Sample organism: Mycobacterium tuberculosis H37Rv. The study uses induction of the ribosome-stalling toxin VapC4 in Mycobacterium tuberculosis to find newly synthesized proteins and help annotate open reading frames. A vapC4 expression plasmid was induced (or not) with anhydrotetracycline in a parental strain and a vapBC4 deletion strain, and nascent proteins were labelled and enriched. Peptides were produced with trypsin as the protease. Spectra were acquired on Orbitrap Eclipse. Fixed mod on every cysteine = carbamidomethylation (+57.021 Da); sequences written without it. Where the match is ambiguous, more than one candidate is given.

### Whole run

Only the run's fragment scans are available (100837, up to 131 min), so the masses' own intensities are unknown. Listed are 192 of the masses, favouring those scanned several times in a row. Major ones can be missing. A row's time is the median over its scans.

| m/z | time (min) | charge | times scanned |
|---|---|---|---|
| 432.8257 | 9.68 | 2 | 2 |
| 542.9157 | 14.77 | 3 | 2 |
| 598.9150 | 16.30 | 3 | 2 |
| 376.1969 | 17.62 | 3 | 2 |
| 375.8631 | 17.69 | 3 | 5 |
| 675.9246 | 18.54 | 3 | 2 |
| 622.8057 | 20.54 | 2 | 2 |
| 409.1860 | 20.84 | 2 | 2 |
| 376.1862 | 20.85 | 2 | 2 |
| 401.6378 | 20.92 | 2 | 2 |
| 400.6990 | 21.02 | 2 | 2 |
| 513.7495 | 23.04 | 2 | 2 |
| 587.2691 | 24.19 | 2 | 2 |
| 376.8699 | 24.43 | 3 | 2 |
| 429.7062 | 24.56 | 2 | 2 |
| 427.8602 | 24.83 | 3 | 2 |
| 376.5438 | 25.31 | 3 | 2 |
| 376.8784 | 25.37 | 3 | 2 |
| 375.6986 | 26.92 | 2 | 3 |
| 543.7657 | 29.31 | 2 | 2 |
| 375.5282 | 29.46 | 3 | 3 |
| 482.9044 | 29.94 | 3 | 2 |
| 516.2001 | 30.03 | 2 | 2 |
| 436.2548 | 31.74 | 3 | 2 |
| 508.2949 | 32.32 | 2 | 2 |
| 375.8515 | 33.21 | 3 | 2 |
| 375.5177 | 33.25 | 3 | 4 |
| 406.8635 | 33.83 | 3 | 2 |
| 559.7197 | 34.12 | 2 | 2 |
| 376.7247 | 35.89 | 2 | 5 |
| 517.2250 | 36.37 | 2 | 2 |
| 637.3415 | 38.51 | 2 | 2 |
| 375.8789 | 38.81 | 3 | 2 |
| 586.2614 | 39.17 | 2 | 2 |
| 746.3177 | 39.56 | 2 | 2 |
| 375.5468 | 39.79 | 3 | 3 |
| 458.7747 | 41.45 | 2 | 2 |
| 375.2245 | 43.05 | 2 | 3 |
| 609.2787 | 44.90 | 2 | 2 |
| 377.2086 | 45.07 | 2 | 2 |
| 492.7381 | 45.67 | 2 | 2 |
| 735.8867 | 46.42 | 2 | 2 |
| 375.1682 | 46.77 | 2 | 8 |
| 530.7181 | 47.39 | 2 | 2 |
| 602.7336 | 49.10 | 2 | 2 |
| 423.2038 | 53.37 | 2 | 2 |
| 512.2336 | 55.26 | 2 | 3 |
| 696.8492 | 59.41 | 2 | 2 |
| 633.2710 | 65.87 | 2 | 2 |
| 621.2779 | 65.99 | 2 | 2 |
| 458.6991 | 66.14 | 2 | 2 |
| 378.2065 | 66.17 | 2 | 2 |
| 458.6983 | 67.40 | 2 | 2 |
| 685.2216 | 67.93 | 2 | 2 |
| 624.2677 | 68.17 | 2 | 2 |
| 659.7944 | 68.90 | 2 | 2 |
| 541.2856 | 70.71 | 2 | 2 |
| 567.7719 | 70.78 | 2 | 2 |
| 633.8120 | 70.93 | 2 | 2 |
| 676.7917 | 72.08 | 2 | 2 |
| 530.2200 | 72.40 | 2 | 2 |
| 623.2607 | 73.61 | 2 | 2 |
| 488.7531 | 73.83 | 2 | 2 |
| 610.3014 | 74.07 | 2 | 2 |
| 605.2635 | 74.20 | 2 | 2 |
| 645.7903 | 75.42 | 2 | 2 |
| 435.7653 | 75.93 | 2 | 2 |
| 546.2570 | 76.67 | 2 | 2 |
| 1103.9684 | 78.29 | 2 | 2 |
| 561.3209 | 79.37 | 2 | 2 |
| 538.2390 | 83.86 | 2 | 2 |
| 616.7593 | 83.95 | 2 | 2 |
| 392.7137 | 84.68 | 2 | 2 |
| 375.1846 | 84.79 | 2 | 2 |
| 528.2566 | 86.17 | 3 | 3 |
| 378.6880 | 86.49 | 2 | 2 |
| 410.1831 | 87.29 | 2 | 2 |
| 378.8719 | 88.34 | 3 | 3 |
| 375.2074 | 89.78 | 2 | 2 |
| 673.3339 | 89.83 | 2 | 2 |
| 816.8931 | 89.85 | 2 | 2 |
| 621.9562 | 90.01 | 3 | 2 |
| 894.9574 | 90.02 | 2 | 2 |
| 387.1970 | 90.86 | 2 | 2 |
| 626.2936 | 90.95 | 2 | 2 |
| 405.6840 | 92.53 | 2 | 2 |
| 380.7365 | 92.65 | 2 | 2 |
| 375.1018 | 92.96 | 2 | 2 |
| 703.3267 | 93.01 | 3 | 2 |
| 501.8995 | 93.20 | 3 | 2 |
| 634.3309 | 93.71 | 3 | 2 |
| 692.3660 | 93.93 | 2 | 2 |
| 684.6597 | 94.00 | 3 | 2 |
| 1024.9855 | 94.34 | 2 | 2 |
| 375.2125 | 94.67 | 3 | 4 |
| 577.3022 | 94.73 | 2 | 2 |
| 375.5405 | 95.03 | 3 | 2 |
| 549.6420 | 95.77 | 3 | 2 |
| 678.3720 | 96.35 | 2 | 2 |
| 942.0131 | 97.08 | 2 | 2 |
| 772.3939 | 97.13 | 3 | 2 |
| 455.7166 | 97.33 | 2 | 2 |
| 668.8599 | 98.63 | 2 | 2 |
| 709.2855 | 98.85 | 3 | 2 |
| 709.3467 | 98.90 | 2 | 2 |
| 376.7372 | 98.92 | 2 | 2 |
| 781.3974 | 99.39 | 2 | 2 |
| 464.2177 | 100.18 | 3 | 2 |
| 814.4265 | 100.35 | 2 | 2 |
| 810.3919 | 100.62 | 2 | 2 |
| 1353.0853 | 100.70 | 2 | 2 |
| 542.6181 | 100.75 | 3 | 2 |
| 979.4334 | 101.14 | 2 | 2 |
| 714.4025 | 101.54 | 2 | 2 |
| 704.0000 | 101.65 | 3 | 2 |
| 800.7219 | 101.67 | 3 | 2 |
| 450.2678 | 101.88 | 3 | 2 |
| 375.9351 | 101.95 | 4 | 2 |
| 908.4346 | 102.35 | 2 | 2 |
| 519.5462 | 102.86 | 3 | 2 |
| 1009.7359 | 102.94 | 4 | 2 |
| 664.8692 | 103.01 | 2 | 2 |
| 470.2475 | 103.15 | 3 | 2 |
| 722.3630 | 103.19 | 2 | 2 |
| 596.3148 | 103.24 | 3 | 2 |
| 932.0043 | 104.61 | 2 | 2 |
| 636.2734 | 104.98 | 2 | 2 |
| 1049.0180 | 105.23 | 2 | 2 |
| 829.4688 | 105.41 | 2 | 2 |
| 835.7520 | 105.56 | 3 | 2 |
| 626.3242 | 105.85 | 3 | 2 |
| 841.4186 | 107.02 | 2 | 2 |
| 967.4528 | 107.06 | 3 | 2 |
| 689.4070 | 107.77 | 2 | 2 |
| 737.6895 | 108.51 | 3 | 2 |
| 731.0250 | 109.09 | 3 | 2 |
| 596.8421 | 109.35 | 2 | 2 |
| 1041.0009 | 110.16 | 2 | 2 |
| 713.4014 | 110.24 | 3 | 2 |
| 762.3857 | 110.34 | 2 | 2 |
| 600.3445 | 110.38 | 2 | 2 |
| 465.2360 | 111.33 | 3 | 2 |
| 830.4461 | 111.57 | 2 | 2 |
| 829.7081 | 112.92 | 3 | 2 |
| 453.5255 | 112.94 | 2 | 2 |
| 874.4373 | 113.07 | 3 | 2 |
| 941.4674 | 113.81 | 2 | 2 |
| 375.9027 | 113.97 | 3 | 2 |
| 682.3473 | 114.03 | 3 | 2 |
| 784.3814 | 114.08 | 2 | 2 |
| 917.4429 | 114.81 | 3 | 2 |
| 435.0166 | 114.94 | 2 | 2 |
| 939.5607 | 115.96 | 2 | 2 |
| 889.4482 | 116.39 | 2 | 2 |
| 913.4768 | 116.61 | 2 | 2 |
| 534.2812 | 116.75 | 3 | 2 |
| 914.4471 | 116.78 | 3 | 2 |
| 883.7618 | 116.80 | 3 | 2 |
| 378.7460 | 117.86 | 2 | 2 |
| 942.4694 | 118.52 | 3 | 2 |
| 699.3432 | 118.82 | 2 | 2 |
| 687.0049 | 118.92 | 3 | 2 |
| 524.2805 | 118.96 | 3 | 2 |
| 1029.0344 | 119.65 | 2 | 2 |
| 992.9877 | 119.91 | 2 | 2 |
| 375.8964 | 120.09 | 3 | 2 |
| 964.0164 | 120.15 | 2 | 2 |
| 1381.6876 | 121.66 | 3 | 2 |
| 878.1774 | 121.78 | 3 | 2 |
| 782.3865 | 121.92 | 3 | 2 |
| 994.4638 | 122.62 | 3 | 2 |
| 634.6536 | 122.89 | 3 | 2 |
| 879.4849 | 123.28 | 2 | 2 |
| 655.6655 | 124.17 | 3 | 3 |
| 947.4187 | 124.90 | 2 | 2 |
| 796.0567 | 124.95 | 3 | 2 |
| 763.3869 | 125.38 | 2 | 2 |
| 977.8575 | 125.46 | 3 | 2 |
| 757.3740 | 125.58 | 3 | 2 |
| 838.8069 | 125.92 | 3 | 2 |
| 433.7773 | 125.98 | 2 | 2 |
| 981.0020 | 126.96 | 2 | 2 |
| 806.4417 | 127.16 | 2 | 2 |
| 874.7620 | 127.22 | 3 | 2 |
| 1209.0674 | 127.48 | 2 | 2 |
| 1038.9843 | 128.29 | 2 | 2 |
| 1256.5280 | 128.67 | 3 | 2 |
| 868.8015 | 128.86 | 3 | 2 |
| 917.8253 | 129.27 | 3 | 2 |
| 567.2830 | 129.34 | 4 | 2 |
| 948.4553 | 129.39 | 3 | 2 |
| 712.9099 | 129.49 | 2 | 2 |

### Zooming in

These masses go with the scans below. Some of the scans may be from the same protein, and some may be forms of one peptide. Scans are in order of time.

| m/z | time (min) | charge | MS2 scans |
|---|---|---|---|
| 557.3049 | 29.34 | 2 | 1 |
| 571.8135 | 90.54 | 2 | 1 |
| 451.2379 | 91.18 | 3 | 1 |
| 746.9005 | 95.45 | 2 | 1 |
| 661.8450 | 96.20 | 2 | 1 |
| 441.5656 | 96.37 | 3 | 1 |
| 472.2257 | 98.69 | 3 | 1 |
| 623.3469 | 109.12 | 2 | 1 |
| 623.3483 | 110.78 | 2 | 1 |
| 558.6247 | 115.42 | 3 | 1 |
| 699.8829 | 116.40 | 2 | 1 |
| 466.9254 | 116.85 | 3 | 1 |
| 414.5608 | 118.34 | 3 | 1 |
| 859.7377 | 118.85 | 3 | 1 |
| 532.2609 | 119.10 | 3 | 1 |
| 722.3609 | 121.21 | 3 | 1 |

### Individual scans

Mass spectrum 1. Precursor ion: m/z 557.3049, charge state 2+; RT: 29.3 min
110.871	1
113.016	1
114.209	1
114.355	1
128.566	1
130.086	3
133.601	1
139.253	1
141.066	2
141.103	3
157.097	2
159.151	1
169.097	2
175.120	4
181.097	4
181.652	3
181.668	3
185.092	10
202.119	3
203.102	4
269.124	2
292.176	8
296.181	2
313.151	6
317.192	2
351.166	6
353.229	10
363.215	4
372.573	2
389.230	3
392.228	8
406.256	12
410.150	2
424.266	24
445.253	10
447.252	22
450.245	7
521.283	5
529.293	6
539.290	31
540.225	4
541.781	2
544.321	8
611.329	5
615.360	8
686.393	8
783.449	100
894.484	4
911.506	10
Annotated peaks:
- 175.12: y1
- 317.19: y3
- 445.25: y4
- 544.32: y5
- 615.36: y6
- 686.39: y7
- 783.45: y8
- 392.23: y8++
- 911.51: y9
- 203.10: b2
- 894.48: y9-NH3
- 185.09: b2-H2O
- 313.15: b3-H2O
- 141.10: int(PA-CO)
- 169.10: int(PA)
Call: TTQPAAVQAAR
Confidence in the match: 99%
Source protein: Uncharacterized protein Rv2077c (Rv2077c, P9WLL1)

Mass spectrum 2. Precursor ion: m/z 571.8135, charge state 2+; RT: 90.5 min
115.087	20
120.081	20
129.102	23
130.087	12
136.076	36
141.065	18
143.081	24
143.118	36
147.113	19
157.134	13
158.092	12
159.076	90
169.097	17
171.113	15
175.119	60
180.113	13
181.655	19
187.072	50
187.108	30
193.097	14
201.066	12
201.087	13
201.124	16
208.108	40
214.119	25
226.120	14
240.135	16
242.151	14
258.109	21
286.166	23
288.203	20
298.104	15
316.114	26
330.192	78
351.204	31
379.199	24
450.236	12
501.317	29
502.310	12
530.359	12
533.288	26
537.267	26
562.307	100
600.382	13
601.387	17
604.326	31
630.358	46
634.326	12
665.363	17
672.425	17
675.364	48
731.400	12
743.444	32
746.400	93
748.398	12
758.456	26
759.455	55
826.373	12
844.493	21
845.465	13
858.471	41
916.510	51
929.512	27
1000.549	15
Annotated peaks:
- 175.12: y1
- 501.32: y5
- 630.36: y6
- 743.44: y7
- 858.47: y8
- 929.51: y9
- 1000.55: y10
- 143.08: b2
- 214.12: b3
- 158.09: y1-NH3
- 115.09: a2
Call: AAAADIEAIAAR
Confidence in the match: 98%
Source protein: tRNA dimethylallyltransferase (miaA, A0A655IPS6)

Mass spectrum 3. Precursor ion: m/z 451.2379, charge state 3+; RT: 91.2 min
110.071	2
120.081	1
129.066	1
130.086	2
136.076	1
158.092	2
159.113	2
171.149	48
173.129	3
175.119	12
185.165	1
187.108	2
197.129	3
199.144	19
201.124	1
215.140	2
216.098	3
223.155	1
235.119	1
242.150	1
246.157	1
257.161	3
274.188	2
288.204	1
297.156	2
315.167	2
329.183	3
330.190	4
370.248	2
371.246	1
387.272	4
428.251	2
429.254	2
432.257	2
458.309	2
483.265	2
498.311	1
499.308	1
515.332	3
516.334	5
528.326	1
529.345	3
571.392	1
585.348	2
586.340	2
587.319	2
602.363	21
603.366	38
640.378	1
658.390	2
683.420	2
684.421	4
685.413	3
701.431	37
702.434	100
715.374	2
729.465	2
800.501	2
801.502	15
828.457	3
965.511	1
Annotated peaks:
- 175.12: y1
- 587.32: y5
- 715.37: y6
- 828.46: y7
- 965.51: y8
- 483.27: y8++
- 158.09: y1-NH3
- 110.07: imm. H
Call: TTSPHLQSPVER
Confidence in the match: 90%
Source protein: Dihydrofolate synthase/folylpolyglutamate synthase (folC, I6Y0R5)
Likely interfering peptide: VVVSQLVR, 2+, precursor 450.29. Ions: b2 199.14, y2 274.19, y3 387.27, y4 515.33, y5 602.36, y6 701.43, y7 800.50

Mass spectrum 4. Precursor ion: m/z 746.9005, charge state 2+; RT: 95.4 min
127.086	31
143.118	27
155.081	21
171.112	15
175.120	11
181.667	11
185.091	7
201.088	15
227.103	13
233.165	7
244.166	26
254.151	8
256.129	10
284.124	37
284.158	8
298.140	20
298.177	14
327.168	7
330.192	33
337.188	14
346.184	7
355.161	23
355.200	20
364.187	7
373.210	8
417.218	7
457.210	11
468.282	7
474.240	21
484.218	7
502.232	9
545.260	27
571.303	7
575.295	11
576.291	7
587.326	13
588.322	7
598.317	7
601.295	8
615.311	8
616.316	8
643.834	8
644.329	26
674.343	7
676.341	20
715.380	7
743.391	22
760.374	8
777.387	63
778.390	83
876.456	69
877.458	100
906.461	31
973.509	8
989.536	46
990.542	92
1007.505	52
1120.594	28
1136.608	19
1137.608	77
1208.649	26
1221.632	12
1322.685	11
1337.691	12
Annotated peaks:
- 244.17: y2
- 545.26: y5
- 644.33: y6
- 743.39: y7
- 906.46: y8
- 1007.51: y9
- 1221.63: y11
- 1322.69: y12
- 171.11: b2
- 373.21: b4
- 1120.59: b11
- 254.15: b3-H2O
- 355.20: b4-H2O
- 468.28: b5-H2O
- 143.12: a2
- 364.19: int(TYV)
Call: AVTTLTYVVGDEPK
Confidence in the match: 99%
Source protein: Conserved protein (Rv0466, O53751)

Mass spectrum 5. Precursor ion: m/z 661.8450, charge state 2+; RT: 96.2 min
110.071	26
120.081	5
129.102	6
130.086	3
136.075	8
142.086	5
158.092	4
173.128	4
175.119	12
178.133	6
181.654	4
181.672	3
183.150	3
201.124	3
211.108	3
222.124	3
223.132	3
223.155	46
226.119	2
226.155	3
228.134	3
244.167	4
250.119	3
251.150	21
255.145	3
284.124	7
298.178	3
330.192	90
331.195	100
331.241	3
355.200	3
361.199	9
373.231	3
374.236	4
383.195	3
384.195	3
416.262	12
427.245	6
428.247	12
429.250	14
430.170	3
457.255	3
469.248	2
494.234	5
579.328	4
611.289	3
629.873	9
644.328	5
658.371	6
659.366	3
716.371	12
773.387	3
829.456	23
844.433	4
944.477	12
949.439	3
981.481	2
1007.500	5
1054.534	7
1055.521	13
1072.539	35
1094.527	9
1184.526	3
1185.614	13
Annotated peaks:
- 175.12: y1
- 416.26: y3
- 716.37: y6
- 829.46: y7
- 944.48: y8
- 1072.54: y9
- 1185.61: y10
- 251.15: b2
- 494.23: b4
- 158.09: y1-NH3
- 1054.53: y9-H2O
- 1055.52: y9-NH3
- 361.20: b3-H2O
- 223.16: a2
- 110.07: imm. H
Call: HIQDIGQDQLR
Confidence in the match: 99%
Source protein: Conserved protein (Rv0466, O53751)

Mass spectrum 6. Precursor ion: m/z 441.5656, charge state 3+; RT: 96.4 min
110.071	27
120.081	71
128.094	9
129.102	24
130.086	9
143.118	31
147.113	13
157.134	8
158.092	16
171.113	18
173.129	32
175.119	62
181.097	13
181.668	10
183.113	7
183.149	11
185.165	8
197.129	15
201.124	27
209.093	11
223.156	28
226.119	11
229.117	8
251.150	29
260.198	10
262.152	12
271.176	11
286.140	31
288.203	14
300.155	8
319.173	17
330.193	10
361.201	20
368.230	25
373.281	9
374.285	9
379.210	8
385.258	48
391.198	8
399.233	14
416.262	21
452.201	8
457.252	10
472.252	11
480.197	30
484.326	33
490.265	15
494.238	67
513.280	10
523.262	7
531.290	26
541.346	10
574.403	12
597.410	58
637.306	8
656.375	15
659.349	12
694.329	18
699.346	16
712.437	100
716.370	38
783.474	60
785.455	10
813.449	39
The same neutral mass as scan 5, in a different charge state and at about the same time. Recurring here: that scan's b2, b4, y1, y3 and y6.
Annotated peaks:
- 175.12: y1
- 288.20: y2
- 416.26: y3
- 531.29: y4
- 659.35: y5
- 716.37: y6
- 251.15: b2
- 379.21: b3
- 494.24: b4
- 158.09: y1-NH3
- 271.18: y2-NH3
- 399.23: y3-NH3
- 513.28: y4-H2O
- 699.35: y6-NH3
- 361.20: b3-H2O
- 223.16: a2
- 110.07: imm. H
Call: HIQDIGQDQLR
Confidence in the match: 99%
Source protein: Conserved protein (Rv0466, O53751)
Likely interfering peptide: VADLVPIR, 2+, precursor 441.77. Ions: b2 171.11, b3 286.14, y3 385.26, y4 484.33, y5 597.41, y6 712.44, y7 783.47

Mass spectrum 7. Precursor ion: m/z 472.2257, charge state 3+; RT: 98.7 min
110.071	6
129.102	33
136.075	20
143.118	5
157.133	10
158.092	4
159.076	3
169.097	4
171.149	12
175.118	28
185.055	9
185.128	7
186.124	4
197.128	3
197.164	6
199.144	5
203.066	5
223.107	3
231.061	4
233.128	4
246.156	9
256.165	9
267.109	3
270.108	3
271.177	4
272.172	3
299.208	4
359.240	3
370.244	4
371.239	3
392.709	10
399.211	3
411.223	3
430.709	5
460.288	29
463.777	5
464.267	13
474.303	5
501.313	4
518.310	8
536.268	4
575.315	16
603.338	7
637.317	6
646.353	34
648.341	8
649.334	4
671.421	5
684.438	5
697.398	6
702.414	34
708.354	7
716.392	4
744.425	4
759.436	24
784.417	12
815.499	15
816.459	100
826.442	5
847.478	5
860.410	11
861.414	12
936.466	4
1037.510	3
Annotated peaks:
- 175.12: y1
- 371.24: y3
- 186.12: y3++
- 518.31: y4
- 784.42: y6
- 392.71: y6++
- 231.06: b2
- 158.09: y1-NH3
- 203.07: a2
- 110.07: imm. H
Call: DDASEIHEFPVR
Confidence in the match: 90%
Source protein: Conserved protein (Rv0466, O53751)
Likely interfering peptide: KGLADTALR, 2+, precursor 472.78. Ions: b3 299.21, y3 359.24, b4 370.24, y4 460.29, y5 575.32, y6 646.35, y7 759.44, y8 816.46

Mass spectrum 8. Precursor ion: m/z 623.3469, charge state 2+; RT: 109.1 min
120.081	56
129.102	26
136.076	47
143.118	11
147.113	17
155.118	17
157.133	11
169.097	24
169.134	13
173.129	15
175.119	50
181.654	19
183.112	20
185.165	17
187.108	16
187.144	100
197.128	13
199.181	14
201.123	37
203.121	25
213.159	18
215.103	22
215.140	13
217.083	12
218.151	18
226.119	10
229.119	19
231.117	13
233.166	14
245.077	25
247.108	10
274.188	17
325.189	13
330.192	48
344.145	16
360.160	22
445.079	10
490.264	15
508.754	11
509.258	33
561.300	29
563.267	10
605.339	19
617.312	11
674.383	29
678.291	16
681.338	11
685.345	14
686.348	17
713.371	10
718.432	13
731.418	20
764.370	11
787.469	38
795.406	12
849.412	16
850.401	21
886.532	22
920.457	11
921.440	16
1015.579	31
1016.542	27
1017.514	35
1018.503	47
Annotated peaks:
- 175.12: y1
- 274.19: y2
- 490.26: y4
- 561.30: y5
- 674.38: y6
- 787.47: y7
- 886.53: y8
- 1015.58: y9
- 231.12: b2
- 360.16: b3
- 203.12: a2
Call: VMEVLLAESVR
Confidence in the match: 99%
Source protein: Dihydrofolate synthase/folylpolyglutamate synthase (folC, I6Y0R5)

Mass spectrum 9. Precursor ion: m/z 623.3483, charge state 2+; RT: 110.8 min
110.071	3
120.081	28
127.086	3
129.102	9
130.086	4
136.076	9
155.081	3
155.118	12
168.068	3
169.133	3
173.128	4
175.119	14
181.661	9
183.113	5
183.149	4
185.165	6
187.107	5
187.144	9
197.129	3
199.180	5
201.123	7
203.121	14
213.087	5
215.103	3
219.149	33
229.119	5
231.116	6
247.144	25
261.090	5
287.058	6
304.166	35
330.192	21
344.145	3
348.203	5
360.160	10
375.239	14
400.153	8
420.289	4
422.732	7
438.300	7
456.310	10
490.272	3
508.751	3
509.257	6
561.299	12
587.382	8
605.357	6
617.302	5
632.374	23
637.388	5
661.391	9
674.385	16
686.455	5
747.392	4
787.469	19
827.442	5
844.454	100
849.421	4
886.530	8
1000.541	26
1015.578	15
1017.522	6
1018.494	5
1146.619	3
The same precursor as scan 8, but 2 min later. Recurring here: scan 8's b2, b3, y1, y5, y6, y7, y8 and y9.
Annotated peaks:
- 175.12: y1
- 561.30: y5
- 674.39: y6
- 787.47: y7
- 886.53: y8
- 1015.58: y9
- 1146.62: y10
- 231.12: b2
- 360.16: b3
- 203.12: a2
Call: VMEVLLAESVR
Confidence in the match: 99%
Source protein: Dihydrofolate synthase/folylpolyglutamate synthase (folC, I6Y0R5)
Likely interfering peptide: FVGVPDLSSLGR, 2+, precursor 623.84. Ions: b2 247.14, b3 304.17, y6 632.37, y8 844.45, y10 1000.54

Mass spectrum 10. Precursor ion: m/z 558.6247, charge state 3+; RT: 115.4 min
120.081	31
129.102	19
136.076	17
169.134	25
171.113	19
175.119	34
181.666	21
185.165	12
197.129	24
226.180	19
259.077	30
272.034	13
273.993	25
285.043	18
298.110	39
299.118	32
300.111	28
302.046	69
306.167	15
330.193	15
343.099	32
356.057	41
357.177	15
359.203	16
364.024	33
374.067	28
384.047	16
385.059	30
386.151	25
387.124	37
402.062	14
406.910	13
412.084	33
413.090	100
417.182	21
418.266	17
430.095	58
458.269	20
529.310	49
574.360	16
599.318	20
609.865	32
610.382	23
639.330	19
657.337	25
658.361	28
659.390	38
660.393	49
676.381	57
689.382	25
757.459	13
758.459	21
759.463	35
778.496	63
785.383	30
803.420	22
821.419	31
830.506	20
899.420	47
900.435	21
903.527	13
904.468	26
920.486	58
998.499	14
Annotated peaks:
- 175.12: y1
- 359.20: y3
- 458.27: y4
- 529.31: y5
- 676.38: y6
- 599.32: b5
- 785.38: b7
- 899.42: b8
- 998.50: b9
- 658.36: y6-H2O
- 120.08: b2-NH3++
Call: RVDEVADNVFAVPSR
Confidence in the match: 99%
Source protein: L-lysine-epsilon aminotransferase (lat, P9WQ77)

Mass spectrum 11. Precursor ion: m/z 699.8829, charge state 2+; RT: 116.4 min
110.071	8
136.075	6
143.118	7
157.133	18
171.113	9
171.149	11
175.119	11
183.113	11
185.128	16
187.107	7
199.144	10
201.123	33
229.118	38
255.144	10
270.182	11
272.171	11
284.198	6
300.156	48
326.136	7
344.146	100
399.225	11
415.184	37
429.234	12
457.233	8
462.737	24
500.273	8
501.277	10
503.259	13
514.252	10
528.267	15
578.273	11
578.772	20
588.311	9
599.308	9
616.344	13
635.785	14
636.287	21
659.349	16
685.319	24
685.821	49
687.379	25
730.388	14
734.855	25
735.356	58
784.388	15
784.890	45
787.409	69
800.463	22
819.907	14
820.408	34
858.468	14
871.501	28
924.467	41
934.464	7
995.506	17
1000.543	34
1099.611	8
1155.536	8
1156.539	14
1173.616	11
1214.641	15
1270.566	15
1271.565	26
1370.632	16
Annotated peaks:
- 175.12: y1
- 503.26: y5
- 616.34: y6
- 687.38: y7
- 800.46: y8
- 871.50: y9
- 1000.54: y10
- 1099.61: y11
- 1214.64: y12
- 185.13: b2
- 300.16: b3
- 399.23: b4
- 528.27: b5
- 599.31: b6
- 157.13: a2
- 500.27: a5
- 415.18: int(DVEA)
Call: ALDVEALALAAGER
Confidence in the match: 99%
Source protein: Dihydrofolate synthase/folylpolyglutamate synthase (folC, I6Y0R5)
Likely interfering peptide: LDDLAVVVDCAHGAASSAAPR, 3+, precursor 699.01. Ions: b2 229.12, y2 272.17, b3 344.15, b4 457.23, y5 501.28, y6 588.31, y7 659.35, y8 730.39, y9 787.41, y10 924.47, y11 995.51, y12 1155.54, y13 1270.57

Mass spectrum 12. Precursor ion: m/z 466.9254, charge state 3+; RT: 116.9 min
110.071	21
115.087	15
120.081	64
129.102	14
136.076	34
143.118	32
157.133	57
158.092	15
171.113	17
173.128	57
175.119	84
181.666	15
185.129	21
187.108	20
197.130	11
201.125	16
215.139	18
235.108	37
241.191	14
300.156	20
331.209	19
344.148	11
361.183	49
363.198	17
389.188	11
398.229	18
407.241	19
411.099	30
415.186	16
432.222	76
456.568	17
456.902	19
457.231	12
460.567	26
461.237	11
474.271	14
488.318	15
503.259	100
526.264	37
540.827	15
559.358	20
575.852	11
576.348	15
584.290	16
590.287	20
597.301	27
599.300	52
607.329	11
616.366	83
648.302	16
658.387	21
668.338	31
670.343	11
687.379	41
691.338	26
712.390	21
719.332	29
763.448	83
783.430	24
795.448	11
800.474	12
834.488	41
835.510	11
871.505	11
The same neutral mass as scan 11, in a different charge state and at about the same time. The peaks in common include that scan's b2, b3, b6, y1, y5, y7 and y9.
Annotated peaks:
- 175.12: y1
- 361.18: y3
- 432.22: y4
- 503.26: y5
- 687.38: y7
- 871.51: y9
- 185.13: b2
- 300.16: b3
- 599.30: b6
- 712.39: b7
- 783.43: b8
- 158.09: y1-NH3
- 157.13: a2
- 344.15: int(DVE)
- 415.19: int(DVEA)
- 457.23: int(LDVE)
Call: ALDVEALALAAGER
Confidence in the match: 99%
Source protein: Dihydrofolate synthase/folylpolyglutamate synthase (folC, I6Y0R5)

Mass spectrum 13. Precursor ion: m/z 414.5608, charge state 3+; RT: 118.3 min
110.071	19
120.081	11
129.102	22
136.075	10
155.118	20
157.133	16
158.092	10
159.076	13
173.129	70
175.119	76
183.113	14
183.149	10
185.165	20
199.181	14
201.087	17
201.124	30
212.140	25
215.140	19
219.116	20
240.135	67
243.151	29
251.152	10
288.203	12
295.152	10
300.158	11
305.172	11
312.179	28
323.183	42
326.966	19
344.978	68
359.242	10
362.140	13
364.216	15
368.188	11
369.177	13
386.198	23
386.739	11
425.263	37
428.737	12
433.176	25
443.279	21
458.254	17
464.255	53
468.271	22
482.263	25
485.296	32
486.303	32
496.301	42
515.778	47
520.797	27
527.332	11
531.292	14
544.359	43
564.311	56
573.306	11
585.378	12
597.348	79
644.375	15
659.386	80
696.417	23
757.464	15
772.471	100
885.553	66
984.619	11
Annotated peaks:
- 175.12: y1
- 312.18: y2
- 425.26: y3
- 496.30: y4
- 597.35: y5
- 696.42: y6
- 362.14: b3
- 433.18: b4
- 158.09: y1-NH3
- 295.15: y2-NH3
- 183.11: b2-CH4SO
- 369.18: b4-CH4SO
- 482.26: b5-CH4SO
- 219.12: a2
- 300.16: int(DAL)
- 110.07: imm. H
Call: M(+15.99)VDALVTALHR
Confidence in the match: 99%
Source protein: Dihydrofolate synthase/folylpolyglutamate synthase (folC, I6Y0R5)
Likely interfering peptide: VGTVIIDQLRK, 3+, precursor 414.59. Ions: y4 544.36, y5 659.39, y6 772.47, y7 885.55, y8 984.62

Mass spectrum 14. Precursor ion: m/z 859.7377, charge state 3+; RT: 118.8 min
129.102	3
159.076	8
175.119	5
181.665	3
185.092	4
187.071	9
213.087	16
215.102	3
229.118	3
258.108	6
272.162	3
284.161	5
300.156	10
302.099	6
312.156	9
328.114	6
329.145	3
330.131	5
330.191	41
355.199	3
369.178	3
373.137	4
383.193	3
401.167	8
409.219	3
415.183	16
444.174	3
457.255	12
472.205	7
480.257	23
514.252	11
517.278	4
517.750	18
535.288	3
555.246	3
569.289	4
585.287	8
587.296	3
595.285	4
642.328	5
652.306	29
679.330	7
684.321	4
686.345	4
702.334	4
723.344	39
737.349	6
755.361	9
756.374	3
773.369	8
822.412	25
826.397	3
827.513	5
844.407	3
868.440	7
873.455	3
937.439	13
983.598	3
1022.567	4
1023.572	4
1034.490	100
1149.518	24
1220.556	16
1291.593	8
Annotated peaks:
- 175.12: y1
- 409.22: y3
- 480.26: y4
- 595.29: y5
- 652.31: y6
- 723.34: y7
- 822.41: y8
- 937.44: y9
- 1034.49: y10
- 517.75: y10++
- 1149.52: y11
- 1220.56: y12
- 1291.59: y13
- 187.07: b2
- 300.16: b3
- 415.18: b4
- 514.25: b5
- 585.29: b6
- 773.37: b8
- 755.36: b8-H2O
- 868.44: b9-H2O
- 159.08: a2
- 272.16: a3
- 185.09: int(DP-CO)
- 213.09: int(DP)
- 215.10: int(DV)
- 229.12: int(ID)
- 258.11: int(DAA)
- 302.10: int(DDA)
- 312.16: int(PDV)
- 328.11: int(DPD)
- 329.15: int(DAAA)
- 330.13: int(VDD)
- 373.14: int(DDAA)
- 383.19: int(PDVA)
- 401.17: int(VDDA)
- 555.25: int(PDVAGD)
Call: DAIDVATSLVDDAAADPDVAGDAFSR
Confidence in the match: 99%
Source protein: Dihydrofolate synthase/folylpolyglutamate synthase (folC, I6Y0R5)

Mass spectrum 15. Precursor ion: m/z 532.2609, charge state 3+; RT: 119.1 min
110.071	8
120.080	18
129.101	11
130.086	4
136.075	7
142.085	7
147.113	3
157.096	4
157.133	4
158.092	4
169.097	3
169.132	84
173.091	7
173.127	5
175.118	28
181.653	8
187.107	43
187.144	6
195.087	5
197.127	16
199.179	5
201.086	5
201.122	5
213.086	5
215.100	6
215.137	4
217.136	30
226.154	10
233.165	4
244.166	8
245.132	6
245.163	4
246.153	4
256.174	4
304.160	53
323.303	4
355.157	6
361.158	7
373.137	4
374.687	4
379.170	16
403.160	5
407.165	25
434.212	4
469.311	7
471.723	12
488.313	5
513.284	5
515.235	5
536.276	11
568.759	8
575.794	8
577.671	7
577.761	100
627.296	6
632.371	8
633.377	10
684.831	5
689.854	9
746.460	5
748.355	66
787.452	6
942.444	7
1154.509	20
Annotated peaks:
- 175.12: y1
- 536.28: y4
- 748.36: y6
- 374.69: y6++
- 942.44: y8
- 471.72: y8++
- 1154.51: y10
- 577.76: y10++
- 627.30: y11++
- 245.13: b2
- 158.09: y1-NH3
- 434.21: y7-H2O++
- 568.76: y10-H2O++
- 217.14: a2
- 169.13: int(PV-CO)
- 187.11: int(DV-CO)
- 195.09: int(GH)
- 197.13: int(PV)
- 213.09: int(PD)
- 215.10: int(DV)
- 407.17: int(PDGH)
- 110.07: imm. H
- 120.08: imm. F
Call: LMPVPDGHPDVFDR
Confidence in the match: 99%
Source protein: Conserved protein (Rv0466, O53751)

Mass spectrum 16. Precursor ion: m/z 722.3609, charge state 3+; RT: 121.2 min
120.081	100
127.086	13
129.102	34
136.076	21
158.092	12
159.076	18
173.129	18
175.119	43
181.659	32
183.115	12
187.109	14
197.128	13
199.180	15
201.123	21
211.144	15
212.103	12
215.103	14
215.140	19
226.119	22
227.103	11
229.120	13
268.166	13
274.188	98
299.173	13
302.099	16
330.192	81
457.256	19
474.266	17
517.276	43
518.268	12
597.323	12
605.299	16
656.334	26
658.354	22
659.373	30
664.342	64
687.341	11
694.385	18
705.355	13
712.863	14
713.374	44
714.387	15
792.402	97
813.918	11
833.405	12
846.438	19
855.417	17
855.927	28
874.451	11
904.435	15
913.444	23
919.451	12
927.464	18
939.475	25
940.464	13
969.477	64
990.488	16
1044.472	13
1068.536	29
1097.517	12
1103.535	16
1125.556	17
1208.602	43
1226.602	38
Annotated peaks:
- 175.12: y1
- 274.19: y2
- 517.28: y5
- 664.34: y6
- 792.40: y8
- 939.48: y9
- 302.10: b3
- 656.33: b6
- 1068.54: b10
- 1125.56: b11
- 1226.60: b12
- 687.34: b13++
- 158.09: y1-NH3
- 874.45: y17-NH3++
- 1208.60: b12-H2O
- 605.30: b12-NH3++
- 159.08: a2
- 187.11: int(DV-CO)
- 215.10: int(DV)
- 120.08: imm. F
Call: ADDVVRPTDVGTFAGFGADVR
Confidence in the match: 99%
Source protein: tRNA dimethylallyltransferase (miaA, A0A655IPS6)

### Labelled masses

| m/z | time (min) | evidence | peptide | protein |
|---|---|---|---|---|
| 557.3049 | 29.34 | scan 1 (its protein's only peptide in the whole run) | TTQPAAVQAAR | Rv2077c (rests on one peptide) |
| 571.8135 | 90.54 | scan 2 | AAAADIEAIAAR | miaA |
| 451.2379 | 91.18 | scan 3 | TTSPHLQSPVER | folC |
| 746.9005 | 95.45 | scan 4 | AVTTLTYVVGDEPK | Conserved protein (O53751) |
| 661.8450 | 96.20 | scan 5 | HIQDIGQDQLR | Conserved protein (O53751) |
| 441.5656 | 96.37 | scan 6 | HIQDIGQDQLR | Conserved protein (O53751) |
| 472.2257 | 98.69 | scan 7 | DDASEIHEFPVR | Conserved protein (O53751) |
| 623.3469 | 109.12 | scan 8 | VMEVLLAESVR | folC |
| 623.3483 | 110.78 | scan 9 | VMEVLLAESVR | folC |
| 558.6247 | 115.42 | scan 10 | RVDEVADNVFAVPSR | lat |
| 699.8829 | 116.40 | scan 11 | ALDVEALALAAGER | folC |
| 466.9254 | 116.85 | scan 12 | ALDVEALALAAGER | folC |
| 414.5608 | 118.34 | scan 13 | M(+15.99)VDALVTALHR | folC |
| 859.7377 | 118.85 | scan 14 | DAIDVATSLVDDAAADPDVAGDAFSR | folC |
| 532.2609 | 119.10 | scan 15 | LMPVPDGHPDVFDR | Conserved protein (O53751) |
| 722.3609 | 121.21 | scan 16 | ADDVVRPTDVGTFAGFGADVR | miaA |

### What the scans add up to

- Scans 2 and 16: 2 peptides of tRNA dimethylallyltransferase (miaA, A0A655IPS6). These scans cover residues 52-72 and 315-326 of its 547 residues.
- Scans 3, 8, 9, 11, 12, 13 and 14: 5 peptides of Dihydrofolate synthase/folylpolyglutamate synthase (folC, I6Y0R5). These scans cover residues 81-91, 96-107, 241-251, 411-424 and 438-463 of its 487 residues.
- Scans 4, 5, 6, 7 and 15: 4 peptides of Conserved protein (Rv0466, O53751). These scans cover residues 7-20, 43-53, 159-170 and 243-256 of its 264 residues.